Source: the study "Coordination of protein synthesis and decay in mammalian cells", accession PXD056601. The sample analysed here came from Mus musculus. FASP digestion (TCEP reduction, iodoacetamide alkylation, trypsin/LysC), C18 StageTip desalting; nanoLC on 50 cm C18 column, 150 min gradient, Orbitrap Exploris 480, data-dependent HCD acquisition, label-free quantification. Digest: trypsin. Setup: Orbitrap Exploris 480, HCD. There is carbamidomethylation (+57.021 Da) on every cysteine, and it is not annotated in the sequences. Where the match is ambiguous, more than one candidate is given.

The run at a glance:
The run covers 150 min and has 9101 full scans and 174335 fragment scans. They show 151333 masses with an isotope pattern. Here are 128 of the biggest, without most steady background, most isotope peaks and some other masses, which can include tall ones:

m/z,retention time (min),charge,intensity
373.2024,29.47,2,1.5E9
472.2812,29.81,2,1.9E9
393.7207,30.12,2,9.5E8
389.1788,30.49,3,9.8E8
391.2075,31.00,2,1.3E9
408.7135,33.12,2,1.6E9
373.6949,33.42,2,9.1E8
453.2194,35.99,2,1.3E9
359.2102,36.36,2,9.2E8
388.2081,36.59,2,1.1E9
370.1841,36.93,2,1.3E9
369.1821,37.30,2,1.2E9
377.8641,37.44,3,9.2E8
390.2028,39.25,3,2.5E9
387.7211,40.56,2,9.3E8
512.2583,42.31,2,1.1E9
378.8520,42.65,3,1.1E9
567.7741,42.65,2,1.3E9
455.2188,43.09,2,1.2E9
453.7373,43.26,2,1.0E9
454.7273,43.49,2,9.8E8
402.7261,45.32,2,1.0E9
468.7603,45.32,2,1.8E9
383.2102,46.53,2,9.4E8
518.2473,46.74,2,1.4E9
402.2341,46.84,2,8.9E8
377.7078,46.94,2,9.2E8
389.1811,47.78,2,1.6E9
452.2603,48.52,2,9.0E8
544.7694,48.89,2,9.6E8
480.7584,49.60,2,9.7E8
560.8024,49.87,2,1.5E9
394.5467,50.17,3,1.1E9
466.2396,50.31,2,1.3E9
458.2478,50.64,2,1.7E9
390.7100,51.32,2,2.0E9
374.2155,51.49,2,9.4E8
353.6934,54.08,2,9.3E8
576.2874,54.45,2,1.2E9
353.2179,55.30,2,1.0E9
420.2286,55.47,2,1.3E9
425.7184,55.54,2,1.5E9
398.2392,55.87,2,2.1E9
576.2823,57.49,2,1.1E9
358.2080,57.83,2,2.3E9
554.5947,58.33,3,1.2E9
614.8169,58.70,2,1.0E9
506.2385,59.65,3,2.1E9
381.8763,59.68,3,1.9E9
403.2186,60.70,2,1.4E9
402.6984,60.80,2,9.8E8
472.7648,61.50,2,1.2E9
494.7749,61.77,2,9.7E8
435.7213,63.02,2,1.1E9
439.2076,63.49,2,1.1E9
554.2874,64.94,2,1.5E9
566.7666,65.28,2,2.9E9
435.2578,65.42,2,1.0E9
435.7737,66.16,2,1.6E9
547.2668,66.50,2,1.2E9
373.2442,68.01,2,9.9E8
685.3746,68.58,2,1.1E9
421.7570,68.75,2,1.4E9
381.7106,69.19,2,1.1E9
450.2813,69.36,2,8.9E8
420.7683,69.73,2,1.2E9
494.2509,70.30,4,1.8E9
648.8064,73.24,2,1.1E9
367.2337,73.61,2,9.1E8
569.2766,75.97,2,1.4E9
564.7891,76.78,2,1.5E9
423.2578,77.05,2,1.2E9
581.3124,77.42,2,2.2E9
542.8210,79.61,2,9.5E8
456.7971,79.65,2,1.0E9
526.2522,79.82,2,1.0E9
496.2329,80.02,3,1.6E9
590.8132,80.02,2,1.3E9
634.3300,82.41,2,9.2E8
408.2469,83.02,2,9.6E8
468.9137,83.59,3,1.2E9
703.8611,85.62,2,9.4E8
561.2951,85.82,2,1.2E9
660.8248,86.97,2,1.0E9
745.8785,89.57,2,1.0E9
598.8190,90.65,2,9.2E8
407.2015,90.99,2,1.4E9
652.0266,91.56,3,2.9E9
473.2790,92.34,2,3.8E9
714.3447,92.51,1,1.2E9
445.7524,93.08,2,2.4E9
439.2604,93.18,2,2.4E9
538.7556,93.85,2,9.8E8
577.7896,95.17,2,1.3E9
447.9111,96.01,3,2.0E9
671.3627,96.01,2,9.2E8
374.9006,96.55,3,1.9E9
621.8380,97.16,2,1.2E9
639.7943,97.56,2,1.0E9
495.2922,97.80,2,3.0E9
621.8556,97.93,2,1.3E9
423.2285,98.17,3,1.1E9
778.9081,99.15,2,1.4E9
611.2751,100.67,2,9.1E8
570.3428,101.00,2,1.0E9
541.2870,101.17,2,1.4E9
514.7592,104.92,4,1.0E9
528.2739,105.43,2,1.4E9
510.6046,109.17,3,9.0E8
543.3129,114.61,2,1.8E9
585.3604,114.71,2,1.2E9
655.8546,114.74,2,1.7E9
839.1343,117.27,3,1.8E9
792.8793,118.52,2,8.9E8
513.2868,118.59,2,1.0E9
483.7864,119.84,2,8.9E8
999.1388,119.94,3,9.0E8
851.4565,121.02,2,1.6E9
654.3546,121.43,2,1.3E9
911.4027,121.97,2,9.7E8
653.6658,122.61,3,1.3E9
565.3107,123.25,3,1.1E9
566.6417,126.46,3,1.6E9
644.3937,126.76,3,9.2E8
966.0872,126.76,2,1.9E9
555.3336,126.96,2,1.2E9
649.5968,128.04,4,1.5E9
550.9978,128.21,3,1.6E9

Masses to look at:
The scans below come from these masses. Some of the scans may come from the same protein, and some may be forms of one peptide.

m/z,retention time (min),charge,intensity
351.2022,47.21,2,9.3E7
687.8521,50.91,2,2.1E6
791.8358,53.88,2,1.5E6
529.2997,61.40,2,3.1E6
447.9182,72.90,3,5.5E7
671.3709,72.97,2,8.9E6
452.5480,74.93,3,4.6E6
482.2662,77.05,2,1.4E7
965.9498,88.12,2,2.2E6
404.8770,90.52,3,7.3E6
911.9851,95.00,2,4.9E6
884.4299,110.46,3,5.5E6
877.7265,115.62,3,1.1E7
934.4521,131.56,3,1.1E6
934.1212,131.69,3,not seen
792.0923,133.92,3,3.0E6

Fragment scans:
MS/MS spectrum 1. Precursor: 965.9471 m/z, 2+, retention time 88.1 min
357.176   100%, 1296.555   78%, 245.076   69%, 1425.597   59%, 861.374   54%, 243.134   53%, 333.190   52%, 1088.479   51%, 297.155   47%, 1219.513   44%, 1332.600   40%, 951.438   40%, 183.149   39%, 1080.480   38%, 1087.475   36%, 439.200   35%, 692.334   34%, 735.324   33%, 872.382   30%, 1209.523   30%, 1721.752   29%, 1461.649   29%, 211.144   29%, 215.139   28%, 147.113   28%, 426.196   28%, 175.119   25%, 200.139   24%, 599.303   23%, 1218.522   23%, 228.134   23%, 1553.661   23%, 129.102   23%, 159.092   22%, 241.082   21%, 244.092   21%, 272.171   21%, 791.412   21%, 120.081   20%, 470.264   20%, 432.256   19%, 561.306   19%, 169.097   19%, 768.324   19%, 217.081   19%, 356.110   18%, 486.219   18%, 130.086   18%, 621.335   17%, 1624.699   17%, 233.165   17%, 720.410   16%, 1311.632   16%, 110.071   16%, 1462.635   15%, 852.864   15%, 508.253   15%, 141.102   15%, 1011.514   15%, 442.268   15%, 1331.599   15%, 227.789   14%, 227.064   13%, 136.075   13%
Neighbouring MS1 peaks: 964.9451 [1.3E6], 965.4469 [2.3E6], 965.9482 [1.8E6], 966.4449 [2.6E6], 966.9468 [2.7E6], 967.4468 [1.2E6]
ID: IENLELMSQHGCNAWK via the M+1 peak (highly likely)
Source protein: Pre-mRNA-splicing factor SPF27 (Bcas2, Q9D287)
Labelled peaks:
y1: 147.113
y2: 333.190
y6: 735.324
y7: 872.382
y9: 1087.475
y10: 1218.522
y11: 1331.599
b2: 243.134
b3: 357.176
b4: 470.264
b5: 599.303
y1-18: 129.102
y1-17: 130.086
a2: 215.139
a4: 442.268
internal-ENLE: 486.219
H immonium: 110.071
W immonium: 159.092
y9 iso1: 1088.479
y11 iso1: 1332.600

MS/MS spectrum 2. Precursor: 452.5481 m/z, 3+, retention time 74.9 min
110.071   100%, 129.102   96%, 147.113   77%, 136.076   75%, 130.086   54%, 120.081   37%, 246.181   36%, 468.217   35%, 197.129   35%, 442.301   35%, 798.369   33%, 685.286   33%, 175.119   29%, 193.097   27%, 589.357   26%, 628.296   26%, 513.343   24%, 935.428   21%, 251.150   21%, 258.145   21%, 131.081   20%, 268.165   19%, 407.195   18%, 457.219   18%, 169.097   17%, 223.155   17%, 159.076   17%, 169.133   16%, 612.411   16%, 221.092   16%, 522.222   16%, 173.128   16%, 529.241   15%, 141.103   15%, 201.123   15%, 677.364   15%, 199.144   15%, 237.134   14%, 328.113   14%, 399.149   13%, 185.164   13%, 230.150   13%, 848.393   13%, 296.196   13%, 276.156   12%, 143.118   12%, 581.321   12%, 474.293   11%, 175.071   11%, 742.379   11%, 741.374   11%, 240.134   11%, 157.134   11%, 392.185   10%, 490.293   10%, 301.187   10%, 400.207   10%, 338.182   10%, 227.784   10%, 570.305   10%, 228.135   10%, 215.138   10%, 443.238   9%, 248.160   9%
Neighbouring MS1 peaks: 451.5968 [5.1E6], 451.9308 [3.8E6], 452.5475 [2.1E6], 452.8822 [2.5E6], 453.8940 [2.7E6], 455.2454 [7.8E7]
ID: TGYVHIYDMEK (almost certain)
Source protein: Kelch-like protein 22 (Klhl22, Q99JN2)
Labelled peaks:
y1: 147.113
y2: 276.156
y3: 407.195
y4: 522.222
y5: 685.286
y6: 798.369
y7: 935.428
y7^2: 468.217
b2: 159.076
y1-18: 129.102
y1-17: 130.086
y2-18: 258.145
a2: 131.081
internal-GYVH: 457.219
internal-HIYD: 529.241
H immonium: 110.071
Y immonium: 136.076
Apparently also in the isolation window: TKAPDDLVAPVVK [z=3] - b2 230.150, y2 246.181, b3 301.187, y4 442.301, y6 612.411, b6 628.296, b7 741.374

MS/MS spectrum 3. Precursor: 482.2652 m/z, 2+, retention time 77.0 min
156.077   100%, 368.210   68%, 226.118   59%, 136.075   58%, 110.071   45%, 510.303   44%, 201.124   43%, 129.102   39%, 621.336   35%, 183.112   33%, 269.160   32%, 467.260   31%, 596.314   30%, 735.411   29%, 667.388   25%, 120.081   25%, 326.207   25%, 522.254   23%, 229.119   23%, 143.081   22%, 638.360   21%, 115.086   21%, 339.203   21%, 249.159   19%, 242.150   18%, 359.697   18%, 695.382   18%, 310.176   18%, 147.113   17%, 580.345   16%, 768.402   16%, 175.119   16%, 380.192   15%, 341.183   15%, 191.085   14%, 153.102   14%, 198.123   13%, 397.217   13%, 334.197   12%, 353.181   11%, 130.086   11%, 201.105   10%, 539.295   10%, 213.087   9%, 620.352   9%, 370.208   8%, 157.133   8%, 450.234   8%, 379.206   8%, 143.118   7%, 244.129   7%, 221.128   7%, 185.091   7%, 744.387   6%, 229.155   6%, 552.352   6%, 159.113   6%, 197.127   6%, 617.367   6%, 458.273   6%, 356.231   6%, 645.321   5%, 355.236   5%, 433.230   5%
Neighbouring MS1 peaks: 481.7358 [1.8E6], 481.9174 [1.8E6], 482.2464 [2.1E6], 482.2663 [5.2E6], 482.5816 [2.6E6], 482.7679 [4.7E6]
ID: LDPQLQLH (almost certain)
Source protein: Golgi apparatus protein 1 (Glg1, Q61543)
Labelled peaks:
y1: 156.077
y2: 269.160
y3: 397.217
y4: 510.303
y5: 638.360
y6: 735.411
y6^2: 368.210
b2: 229.119
y3-18: 379.206
y3-17: 380.192
y5-17: 621.336
y6-17^2: 359.697
a2: 201.124
internal-PQL: 339.203
internal-LQL: 355.236
internal-QLQ: 370.208
internal-PQLQ: 467.260
internal-PQLQL: 580.345
H immonium: 110.071

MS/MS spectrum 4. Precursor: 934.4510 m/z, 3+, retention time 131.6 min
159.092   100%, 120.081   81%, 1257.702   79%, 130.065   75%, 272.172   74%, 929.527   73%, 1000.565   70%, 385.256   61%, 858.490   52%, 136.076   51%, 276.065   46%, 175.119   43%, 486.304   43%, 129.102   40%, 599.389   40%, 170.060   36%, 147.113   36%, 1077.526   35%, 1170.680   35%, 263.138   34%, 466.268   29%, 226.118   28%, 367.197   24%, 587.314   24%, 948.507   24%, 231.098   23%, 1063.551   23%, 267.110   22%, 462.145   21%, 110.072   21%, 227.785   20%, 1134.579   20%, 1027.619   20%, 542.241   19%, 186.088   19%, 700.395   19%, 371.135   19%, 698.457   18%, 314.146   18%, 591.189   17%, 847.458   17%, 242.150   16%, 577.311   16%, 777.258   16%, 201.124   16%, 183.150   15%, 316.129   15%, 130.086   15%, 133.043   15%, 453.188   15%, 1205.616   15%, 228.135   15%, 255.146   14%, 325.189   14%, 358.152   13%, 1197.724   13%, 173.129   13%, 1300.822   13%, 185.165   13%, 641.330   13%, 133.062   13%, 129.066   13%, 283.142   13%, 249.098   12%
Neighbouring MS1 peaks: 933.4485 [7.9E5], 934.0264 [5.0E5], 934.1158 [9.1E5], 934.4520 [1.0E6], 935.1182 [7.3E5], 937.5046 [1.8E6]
ID: DCWEEGPQLNNSISGLAACVLTLPR via the M+1 peak (highly likely)
Source protein: Kelch-like protein 22 (Klhl22, Q99JN2)
Labelled peaks:
y1: 175.119
y2: 272.172
y3: 385.256
y4: 486.304
y5: 599.389
y6: 698.457
y7: 858.490
y8: 929.527
y9: 1000.565
y11: 1170.680
y12: 1257.702
b2: 276.065
b3: 462.145
b4: 591.189
b6: 777.258
y2-17: 255.146
internal-SI-28: 173.129
internal-SI: 201.124
internal-PQ: 226.118
internal-LN: 228.135
internal-QL: 242.150
internal-GPQ: 283.142
internal-WE: 316.129
C(cam) immonium: 133.043
W immonium: 159.092

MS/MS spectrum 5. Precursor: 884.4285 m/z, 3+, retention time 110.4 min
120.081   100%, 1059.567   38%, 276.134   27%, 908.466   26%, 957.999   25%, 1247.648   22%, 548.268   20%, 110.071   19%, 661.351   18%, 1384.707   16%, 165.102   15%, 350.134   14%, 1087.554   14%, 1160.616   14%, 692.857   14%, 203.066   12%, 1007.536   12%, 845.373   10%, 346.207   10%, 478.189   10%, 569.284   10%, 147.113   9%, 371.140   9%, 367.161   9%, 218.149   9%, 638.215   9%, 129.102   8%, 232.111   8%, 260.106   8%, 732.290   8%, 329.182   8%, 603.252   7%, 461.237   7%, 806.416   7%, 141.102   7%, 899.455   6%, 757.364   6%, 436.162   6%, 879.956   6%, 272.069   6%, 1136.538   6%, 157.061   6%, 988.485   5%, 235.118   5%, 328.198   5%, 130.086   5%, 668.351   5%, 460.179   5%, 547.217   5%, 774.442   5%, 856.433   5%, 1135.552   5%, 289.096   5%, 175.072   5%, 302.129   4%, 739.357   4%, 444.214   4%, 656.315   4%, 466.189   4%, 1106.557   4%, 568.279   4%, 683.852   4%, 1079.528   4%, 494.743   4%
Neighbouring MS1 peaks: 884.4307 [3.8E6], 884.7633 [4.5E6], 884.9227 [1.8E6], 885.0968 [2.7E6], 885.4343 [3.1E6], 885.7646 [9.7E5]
ID: SDFQCVVGFGGIHSTPSTILSDQAK (almost certain)
Source protein: Kelch-like protein 22 (Klhl22, Q99JN2)
Labelled peaks:
y1: 147.113
y2: 218.149
y3: 346.207
y4: 461.237
y5: 548.268
y6: 661.351
y7: 774.442
y10: 1059.567
y11: 1160.616
y12: 1247.648
y13: 1384.707
y13^2: 692.857
y16^2: 806.416
y17^2: 879.956
y18^2: 908.466
y19^2: 957.999
y20^2: 1007.536
y21^2: 1087.554
b2: 203.066
b3: 350.134
b4: 478.189
b5: 638.215
y1-18: 129.102
y1-17: 130.086
y3-18: 328.198
y3-17: 329.182
y4-17: 444.214
y13-18^2: 683.852
y18-18^2: 899.455
b4-18: 460.179
a2: 175.072
internal-CV-28: 232.111
internal-CV: 260.106
internal-FQ: 276.134
internal-QC: 289.096
internal-FQC: 436.162
H immonium: 110.071
F immonium: 120.081

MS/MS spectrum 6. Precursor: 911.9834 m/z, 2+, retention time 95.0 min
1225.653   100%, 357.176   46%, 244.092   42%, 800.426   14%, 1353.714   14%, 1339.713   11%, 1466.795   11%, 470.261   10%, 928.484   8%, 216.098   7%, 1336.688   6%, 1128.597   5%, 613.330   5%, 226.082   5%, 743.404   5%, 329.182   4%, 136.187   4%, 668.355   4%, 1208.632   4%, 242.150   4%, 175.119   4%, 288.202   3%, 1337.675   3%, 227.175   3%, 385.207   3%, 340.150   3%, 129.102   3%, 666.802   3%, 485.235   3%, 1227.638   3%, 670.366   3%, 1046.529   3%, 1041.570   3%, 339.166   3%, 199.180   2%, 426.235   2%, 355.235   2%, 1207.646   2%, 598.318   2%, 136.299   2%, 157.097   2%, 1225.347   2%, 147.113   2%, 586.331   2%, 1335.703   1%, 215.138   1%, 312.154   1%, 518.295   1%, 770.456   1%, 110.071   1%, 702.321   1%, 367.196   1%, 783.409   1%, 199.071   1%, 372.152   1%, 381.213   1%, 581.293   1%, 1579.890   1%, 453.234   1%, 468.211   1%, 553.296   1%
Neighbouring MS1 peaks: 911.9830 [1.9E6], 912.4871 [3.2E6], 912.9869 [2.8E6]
ID: NEILQPSLQGPQTELR (almost certain)
Source protein: Kelch-like protein 22 (Klhl22, Q99JN2)
Labelled peaks:
y1: 175.119
y2: 288.202
y4: 518.295
y6: 743.404
y7: 800.426
y8: 928.484
y9: 1041.570
y10: 1128.597
y11: 1225.653
y11^2: 613.330
y12: 1353.714
y13: 1466.795
y14: 1579.890
b2: 244.092
b3: 357.176
b4: 470.261
b5: 598.318
y11-18: 1207.646
y11-17: 1208.632
y12-18: 1335.703
y12-17: 1336.688
y12-18^2: 668.355
b2-18: 226.082
b3-18: 339.166
b3-17: 340.150
b4-17: 453.234
b5-17: 581.293
a2: 216.098
a3: 329.182
internal-IL-28: 199.180
internal-IL: 227.175
internal-LQ: 242.150
internal-ILQ: 355.235
internal-LQPS: 426.235

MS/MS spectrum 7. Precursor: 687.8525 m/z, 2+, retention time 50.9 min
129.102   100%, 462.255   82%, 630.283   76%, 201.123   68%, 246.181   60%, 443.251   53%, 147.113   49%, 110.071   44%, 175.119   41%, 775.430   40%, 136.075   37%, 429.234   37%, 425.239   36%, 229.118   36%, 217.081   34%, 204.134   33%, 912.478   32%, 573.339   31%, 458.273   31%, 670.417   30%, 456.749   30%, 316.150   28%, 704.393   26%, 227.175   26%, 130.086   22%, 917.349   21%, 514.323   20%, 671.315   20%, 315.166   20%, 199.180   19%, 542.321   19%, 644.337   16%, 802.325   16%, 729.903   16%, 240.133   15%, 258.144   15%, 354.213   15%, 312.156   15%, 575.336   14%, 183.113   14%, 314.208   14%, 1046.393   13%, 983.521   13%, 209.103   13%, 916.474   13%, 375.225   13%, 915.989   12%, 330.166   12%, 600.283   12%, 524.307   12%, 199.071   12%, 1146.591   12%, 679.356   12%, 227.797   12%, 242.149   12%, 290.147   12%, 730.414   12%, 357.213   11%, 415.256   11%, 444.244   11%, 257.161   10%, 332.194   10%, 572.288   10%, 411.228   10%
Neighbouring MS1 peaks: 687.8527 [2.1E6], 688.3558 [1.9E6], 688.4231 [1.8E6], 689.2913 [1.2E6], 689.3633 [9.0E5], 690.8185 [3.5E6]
ID: EVYAHAGTTLQGK (almost certain)
Source protein: Kelch-like protein 22 (Klhl22, Q99JN2)
Labelled peaks:
y1: 147.113
y2: 204.134
y3: 332.194
y7: 704.393
y8: 775.430
y9^2: 456.749
y10: 983.521
y11: 1146.591
b2: 229.118
b5: 600.283
b6: 671.315
y1-18: 129.102
y1-17: 130.086
y3-17: 315.166
a2: 201.123
internal-TTLQ: 444.244
H immonium: 110.071
Y immonium: 136.075

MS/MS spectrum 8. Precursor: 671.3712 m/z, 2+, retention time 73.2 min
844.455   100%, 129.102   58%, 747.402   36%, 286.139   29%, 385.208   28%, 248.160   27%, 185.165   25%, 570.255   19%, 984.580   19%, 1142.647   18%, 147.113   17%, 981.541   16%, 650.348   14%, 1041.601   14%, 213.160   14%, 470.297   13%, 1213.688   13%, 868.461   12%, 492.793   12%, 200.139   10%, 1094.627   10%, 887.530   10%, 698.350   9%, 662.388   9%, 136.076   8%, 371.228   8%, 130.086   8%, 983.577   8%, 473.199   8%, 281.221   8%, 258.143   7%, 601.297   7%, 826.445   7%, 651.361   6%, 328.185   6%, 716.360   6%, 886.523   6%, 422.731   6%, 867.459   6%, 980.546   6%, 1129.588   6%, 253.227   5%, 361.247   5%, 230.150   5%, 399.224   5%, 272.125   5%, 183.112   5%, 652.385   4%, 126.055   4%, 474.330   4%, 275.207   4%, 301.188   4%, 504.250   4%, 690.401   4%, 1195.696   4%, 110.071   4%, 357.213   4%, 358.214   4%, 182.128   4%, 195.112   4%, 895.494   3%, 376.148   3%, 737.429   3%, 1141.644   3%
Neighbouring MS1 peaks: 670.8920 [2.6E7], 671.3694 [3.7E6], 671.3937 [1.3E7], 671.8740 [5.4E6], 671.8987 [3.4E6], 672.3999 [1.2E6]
ID: VLDGIPPPYDKK (almost certain)
Source protein: Large ribosomal subunit protein uL13 (Rpl13a, P19253)
Labelled peaks:
y1: 147.113
y2: 275.207
y5: 650.348
y6: 747.402
y7: 844.455
y7^2: 422.731
y10: 1129.588
b2: 213.160
b3: 328.185
b4: 385.208
y1-18: 129.102
y1-17: 130.086
y7-18: 826.445
a2: 185.165
a4: 357.213
internal-LDG: 286.139
internal-PYD: 376.148
internal-LDGI: 399.224
internal-PPYD: 473.199
internal-PPPYD: 570.255
internal-PPYDK: 601.297
internal-PPPYDK: 698.350
Y immonium: 136.076

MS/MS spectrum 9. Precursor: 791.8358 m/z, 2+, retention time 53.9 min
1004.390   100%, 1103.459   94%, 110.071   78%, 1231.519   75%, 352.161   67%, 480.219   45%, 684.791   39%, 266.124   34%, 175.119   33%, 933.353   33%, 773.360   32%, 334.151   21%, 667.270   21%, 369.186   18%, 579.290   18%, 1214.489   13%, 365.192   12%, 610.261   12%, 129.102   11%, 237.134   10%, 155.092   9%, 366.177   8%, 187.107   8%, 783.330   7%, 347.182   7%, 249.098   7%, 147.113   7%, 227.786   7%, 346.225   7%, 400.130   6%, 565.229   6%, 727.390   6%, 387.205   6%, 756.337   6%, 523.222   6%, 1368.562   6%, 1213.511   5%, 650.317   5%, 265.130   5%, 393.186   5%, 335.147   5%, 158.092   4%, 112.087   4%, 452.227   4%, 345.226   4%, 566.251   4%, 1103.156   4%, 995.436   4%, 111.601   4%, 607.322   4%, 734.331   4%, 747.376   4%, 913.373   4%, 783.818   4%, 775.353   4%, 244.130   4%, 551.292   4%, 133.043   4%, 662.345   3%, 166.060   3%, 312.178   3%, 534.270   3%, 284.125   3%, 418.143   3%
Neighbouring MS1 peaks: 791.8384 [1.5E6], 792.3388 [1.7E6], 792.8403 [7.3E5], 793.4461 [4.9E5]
ID: DVHQVACYSCTSR (almost certain)
Source protein: Kelch-like protein 22 (Klhl22, Q99JN2)
Labelled peaks:
y1: 175.119
y5: 610.261
y7: 933.353
y8: 1004.390
y9: 1103.459
y10: 1231.519
y11^2: 684.791
y12^2: 734.331
b3: 352.161
b4: 480.219
b5: 579.290
y1-17: 158.092
y10-18: 1213.511
y10-17: 1214.489
b3-18: 334.151
a2: 187.107
a4: 452.227
a5: 551.292
prec-17^2: 783.330
internal-VH: 237.134
internal-HQ: 266.124
internal-VHQ: 365.192
H immonium: 110.071
R-17 immonium: 112.087
C(cam) immonium: 133.043

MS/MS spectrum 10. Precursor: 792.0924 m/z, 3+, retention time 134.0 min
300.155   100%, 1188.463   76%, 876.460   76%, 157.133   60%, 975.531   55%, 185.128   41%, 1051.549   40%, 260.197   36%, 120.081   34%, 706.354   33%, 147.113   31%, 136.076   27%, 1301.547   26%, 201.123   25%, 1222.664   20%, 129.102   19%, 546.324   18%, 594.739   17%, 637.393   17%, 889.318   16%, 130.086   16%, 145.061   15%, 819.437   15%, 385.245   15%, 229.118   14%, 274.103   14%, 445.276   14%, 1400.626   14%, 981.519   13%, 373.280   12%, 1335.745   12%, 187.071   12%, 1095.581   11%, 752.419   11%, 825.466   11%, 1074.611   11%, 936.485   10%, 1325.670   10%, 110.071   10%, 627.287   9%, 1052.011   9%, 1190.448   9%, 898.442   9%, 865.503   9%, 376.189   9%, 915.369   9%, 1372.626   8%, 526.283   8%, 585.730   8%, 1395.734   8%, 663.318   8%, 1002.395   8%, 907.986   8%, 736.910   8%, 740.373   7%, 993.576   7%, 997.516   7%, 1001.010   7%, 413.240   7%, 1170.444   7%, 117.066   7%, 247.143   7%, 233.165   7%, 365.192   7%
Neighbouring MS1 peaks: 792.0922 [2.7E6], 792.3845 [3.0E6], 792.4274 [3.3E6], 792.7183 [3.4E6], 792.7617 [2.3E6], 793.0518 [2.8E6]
ID: LADLFDLNHLTQQLDTYILK (almost certain)
Source protein: Kelch-like protein 22 (Klhl22, Q99JN2)
Labelled peaks:
y1: 147.113
y2: 260.197
y3: 373.280
y5: 637.393
y6: 752.419
y7: 865.503
y10: 1222.664
y11: 1335.745
y12^2: 736.910
y15^2: 907.986
y16^2: 981.519
y18^2: 1095.581
b2: 185.128
b3: 300.155
b4: 413.240
y1-18: 129.102
y1-17: 130.086
a2: 157.133
a4: 385.245
internal-AD: 187.071
internal-DL-28: 201.123
internal-DL: 229.118
internal-LNH: 365.192
internal-DLF: 376.189
H immonium: 110.071
F immonium: 120.081
Y immonium: 136.076

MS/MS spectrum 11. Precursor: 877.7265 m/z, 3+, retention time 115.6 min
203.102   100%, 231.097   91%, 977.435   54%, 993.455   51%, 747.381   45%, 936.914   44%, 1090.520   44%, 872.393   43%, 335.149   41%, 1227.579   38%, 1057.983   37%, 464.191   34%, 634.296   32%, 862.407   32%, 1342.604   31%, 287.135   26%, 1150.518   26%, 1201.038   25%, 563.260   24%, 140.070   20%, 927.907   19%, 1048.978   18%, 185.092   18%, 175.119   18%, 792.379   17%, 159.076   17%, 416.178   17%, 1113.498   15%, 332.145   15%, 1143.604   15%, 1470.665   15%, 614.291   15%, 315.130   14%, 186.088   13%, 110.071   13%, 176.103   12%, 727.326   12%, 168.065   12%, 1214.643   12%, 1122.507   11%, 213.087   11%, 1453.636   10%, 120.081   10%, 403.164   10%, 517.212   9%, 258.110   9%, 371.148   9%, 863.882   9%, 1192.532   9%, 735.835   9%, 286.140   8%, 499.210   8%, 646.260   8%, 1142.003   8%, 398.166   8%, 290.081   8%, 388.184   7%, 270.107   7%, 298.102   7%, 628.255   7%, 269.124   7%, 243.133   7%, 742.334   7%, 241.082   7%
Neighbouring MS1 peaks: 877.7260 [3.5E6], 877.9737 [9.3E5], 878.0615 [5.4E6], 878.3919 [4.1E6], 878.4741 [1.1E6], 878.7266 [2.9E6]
ID: TETGQELECLQDHLDDLAVECR (almost certain)
Source protein: Golgi apparatus protein 1 (Glg1, Q61543)
Labelled peaks:
y1: 175.119
y2: 335.149
y3: 464.191
y4: 563.260
y5: 634.296
y6: 747.381
y7: 862.407
y8: 977.435
y9: 1090.520
y10: 1227.579
y10^2: 614.291
y11: 1342.604
y12: 1470.665
y12^2: 735.835
y13^2: 792.379
y14^2: 872.393
y15^2: 936.914
y16^2: 993.455
y17^2: 1057.983
y19^2: 1150.518
y20^2: 1201.038
b2: 231.097
b3: 332.145
y12-17: 1453.636
y12-17^2: 727.326
y14-17^2: 863.882
y15-18^2: 927.907
y17-18^2: 1048.978
y18-17^2: 1113.498
y19-17^2: 1142.003
y20-17^2: 1192.532
b2-18: 213.087
b5-18: 499.210
b6-18: 628.255
a2: 203.102
internal-TG: 159.076
internal-GQ: 186.088
internal-EL: 243.133
internal-QE: 258.110
internal-TGQ-18: 269.124
internal-TGQ: 287.135
internal-EC: 290.081
internal-GQE: 315.130
internal-LEC: 403.164
internal-ETGQ: 416.178
H immonium: 110.071

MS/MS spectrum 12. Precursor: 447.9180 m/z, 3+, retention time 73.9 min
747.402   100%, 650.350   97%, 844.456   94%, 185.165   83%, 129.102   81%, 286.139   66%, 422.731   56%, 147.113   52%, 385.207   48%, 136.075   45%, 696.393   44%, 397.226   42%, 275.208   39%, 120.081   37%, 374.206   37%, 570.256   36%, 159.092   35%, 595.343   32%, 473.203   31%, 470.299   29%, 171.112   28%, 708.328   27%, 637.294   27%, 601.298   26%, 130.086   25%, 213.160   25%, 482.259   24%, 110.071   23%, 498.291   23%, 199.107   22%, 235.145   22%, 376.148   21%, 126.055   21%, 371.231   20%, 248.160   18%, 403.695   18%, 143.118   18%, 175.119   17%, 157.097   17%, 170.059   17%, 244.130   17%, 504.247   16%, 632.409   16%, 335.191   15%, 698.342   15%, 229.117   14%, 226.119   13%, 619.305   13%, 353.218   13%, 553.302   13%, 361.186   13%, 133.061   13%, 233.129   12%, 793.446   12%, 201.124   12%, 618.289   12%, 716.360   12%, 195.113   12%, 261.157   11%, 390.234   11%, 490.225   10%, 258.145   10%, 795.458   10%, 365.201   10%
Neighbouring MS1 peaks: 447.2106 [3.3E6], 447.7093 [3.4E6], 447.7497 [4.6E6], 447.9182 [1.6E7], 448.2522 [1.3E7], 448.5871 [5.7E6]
Same neutral mass as scan 8, at another charge. Recurring here: that scan's b2, b4, y1, y2, y5, y6, y7 and y7^2.
ID: VLDGIPPPYDKK (almost certain)
Source protein: Large ribosomal subunit protein uL13 (Rpl13a, P19253)
Labelled peaks:
y1: 147.113
y2: 275.208
y3: 390.234
y4: 553.302
y5: 650.350
y6: 747.402
y6^2: 374.206
y7: 844.456
y7^2: 422.731
b2: 213.160
b4: 385.207
b5: 498.291
b6: 595.343
y1-18: 129.102
y1-17: 130.086
y6-18^2: 365.201
a2: 185.165
a5: 470.299
internal-GI-28: 143.118
internal-GI: 171.112
internal-PP: 195.113
internal-LD-28: 201.124
internal-LD: 229.117
internal-DK: 244.130
internal-LDG: 286.139
internal-PYD: 376.148
internal-PPYD: 473.203
internal-PYDK: 504.247
internal-PPPYD: 570.256
internal-PPYDK: 601.298
Y immonium: 136.075

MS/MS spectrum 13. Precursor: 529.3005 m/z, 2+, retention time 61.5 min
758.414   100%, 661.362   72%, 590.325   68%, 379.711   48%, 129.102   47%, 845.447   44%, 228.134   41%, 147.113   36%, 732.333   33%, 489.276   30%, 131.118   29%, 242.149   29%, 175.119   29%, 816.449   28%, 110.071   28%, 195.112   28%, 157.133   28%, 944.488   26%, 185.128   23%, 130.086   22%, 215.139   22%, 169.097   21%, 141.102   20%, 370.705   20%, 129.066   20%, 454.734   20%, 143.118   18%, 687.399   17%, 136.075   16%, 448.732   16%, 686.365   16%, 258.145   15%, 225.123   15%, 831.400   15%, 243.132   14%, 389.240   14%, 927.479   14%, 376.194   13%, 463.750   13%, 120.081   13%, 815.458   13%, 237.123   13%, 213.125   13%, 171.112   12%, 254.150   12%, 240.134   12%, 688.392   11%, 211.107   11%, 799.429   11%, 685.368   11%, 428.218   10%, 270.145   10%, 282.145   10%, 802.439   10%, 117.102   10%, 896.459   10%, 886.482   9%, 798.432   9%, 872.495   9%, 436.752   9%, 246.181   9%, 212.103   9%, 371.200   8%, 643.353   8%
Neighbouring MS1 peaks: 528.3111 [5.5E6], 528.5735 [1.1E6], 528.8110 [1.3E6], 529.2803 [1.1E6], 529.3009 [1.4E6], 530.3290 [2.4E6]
ID: IQEGAAVLEK (almost certain)
Source protein: ADP-ribosylation factor (Arf4, Q9DD04)
Labelled peaks:
y1: 147.113
y3: 389.240
y7: 687.399
y8: 816.449
y9: 944.488
b2: 242.149
b3: 371.200
b4: 428.218
y1-18: 129.102
y1-17: 130.086
y2-18: 258.145
y8-18: 798.432
y8-17: 799.429
y9-17: 927.479
y9-18^2: 463.750
b2-17: 225.123

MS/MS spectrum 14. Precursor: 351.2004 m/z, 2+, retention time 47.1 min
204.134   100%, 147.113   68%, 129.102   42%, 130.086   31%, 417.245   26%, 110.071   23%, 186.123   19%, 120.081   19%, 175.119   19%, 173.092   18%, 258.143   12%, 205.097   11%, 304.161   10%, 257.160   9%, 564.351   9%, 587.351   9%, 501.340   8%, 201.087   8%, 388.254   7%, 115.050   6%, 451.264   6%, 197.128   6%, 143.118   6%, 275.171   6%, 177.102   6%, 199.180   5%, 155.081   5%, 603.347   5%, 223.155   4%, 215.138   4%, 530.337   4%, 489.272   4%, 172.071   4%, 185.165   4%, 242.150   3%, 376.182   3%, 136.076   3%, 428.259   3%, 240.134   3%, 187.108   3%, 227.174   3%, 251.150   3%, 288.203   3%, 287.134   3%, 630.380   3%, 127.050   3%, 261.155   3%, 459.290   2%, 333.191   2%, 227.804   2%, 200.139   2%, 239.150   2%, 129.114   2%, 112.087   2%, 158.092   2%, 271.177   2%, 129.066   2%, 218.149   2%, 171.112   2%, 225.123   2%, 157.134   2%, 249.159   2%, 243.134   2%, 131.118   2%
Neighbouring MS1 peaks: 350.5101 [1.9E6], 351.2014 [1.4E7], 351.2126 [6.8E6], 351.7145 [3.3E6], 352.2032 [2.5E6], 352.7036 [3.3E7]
ID: GGGLIER (about even)
Source protein: ADP-ribosylhydrolase ARH1 (Adprh, P54923), if the peptide is right
Labelled peaks:
y1: 175.119
y2: 304.161
y3: 417.245
y5: 587.351
b2: 115.050
b3: 172.071
y1-17: 158.092
y2-17: 287.134
R-17 immonium: 112.087
R immonium: 129.114

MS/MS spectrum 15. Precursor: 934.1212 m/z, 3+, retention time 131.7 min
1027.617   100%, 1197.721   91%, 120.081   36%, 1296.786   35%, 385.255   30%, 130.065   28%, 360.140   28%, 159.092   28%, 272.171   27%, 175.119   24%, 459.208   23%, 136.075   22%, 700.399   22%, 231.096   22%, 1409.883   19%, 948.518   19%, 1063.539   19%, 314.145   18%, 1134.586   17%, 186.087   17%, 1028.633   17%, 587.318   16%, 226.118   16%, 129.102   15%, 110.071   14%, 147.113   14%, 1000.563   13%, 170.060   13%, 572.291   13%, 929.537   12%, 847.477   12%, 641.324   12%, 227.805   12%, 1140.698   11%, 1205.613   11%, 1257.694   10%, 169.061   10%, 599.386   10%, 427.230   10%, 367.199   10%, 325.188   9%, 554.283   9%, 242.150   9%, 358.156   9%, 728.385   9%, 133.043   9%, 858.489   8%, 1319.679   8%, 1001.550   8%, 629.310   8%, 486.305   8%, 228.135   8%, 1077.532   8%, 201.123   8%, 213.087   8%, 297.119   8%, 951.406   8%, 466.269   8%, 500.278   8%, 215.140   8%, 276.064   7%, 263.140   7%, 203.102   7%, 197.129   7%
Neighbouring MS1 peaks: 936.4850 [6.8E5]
ID: DCWEEGPQLNNSISGLAACVLTLPR (highly likely)
Source protein: Kelch-like protein 22 (Klhl22, Q99JN2)
Labelled peaks:
y1: 175.119
y2: 272.171
y3: 385.255
y4: 486.305
y5: 599.386
y7: 858.489
y8: 929.537
y9: 1000.563
y12: 1257.694
b2: 276.064
C(cam) immonium: 133.043
W immonium: 159.092
Apparently also in the isolation window: TEEVLVGLPLSSIIEIR [z=2] - b2 231.096, b3 360.140, b4 459.208, b5 572.291, b7 728.385, y9 1027.617, y10 1140.698, y11 1197.721, y12 1296.786

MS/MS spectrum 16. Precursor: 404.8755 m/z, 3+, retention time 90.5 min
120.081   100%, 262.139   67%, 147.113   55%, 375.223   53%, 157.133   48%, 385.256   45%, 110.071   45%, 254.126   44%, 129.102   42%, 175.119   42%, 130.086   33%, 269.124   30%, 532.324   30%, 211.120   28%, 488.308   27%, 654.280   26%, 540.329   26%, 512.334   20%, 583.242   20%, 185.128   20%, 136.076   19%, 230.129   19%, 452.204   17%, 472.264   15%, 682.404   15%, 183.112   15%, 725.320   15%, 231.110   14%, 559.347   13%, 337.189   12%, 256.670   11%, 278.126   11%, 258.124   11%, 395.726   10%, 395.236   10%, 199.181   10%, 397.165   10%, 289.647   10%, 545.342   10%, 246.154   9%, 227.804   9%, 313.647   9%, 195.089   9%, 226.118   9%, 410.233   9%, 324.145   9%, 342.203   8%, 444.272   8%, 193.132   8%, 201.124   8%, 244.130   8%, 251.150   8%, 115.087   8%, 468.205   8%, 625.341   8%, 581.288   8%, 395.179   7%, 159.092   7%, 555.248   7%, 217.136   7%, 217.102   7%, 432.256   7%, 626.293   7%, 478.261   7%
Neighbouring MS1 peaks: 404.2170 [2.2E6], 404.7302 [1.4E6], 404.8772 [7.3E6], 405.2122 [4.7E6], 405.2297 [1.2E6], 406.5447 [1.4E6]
ID: AWHGMAALLDK (almost certain)
Source protein: Kelch-like protein 22 (Klhl22, Q99JN2)
Labelled peaks:
y1: 147.113
y2: 262.139
y3: 375.223
y4: 488.308
y5: 559.347
y9^2: 478.261
b2: 258.124
b3: 395.179
b4: 452.204
b5: 583.242
b6: 654.280
b7: 725.320
y1-18: 129.102
y1-17: 130.086
y2-18: 244.130
a2: 230.129
a5: 555.248
internal-LLD: 342.203
internal-HGMA: 397.165
H immonium: 110.071
W immonium: 159.092

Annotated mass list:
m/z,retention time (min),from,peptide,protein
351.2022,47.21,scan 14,GGGLIER (uncertain),"Adprh, if the peptide is right"
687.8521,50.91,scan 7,EVYAHAGTTLQGK,Klhl22
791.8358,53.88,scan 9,DVHQVACYSCTSR,Klhl22
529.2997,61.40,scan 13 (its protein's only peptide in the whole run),IQEGAAVLEK,Arf4 (rests on one peptide)
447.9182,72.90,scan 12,VLDGIPPPYDKK,Rpl13a
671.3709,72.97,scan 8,VLDGIPPPYDKK,Rpl13a
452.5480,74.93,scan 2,TGYVHIYDMEK,Klhl22
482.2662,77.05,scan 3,LDPQLQLH,Glg1
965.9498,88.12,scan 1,IENLELMSQHGCNAWK via the M+1 peak,Bcas2
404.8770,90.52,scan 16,AWHGMAALLDK,Klhl22
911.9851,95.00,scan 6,NEILQPSLQGPQTELR,Klhl22
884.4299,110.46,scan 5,SDFQCVVGFGGIHSTPSTILSDQAK,Klhl22
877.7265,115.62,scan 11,TETGQELECLQDHLDDLAVECR,Glg1
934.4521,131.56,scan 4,DCWEEGPQLNNSISGLAACVLTLPR via the M+1 peak,Klhl22
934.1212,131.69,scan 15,DCWEEGPQLNNSISGLAACVLTLPR,Klhl22
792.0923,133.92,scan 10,LADLFDLNHLTQQLDTYILK,Klhl22

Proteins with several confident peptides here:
- Scans 2, 4, 5, 6, 7, 9, 10, 15 and 16: 8 peptides of Kelch-like protein 22 (Klhl22, Q99JN2). These scans cover residues 158-177, 279-319, 435-447, 484-494, 510-522 and 560-595 of its 634 residues.
- Scans 3 and 11: 2 peptides of Golgi apparatus protein 1 (Glg1, Q61543). These scans cover residues 647-668 and 997-1004 of its 1175 residues.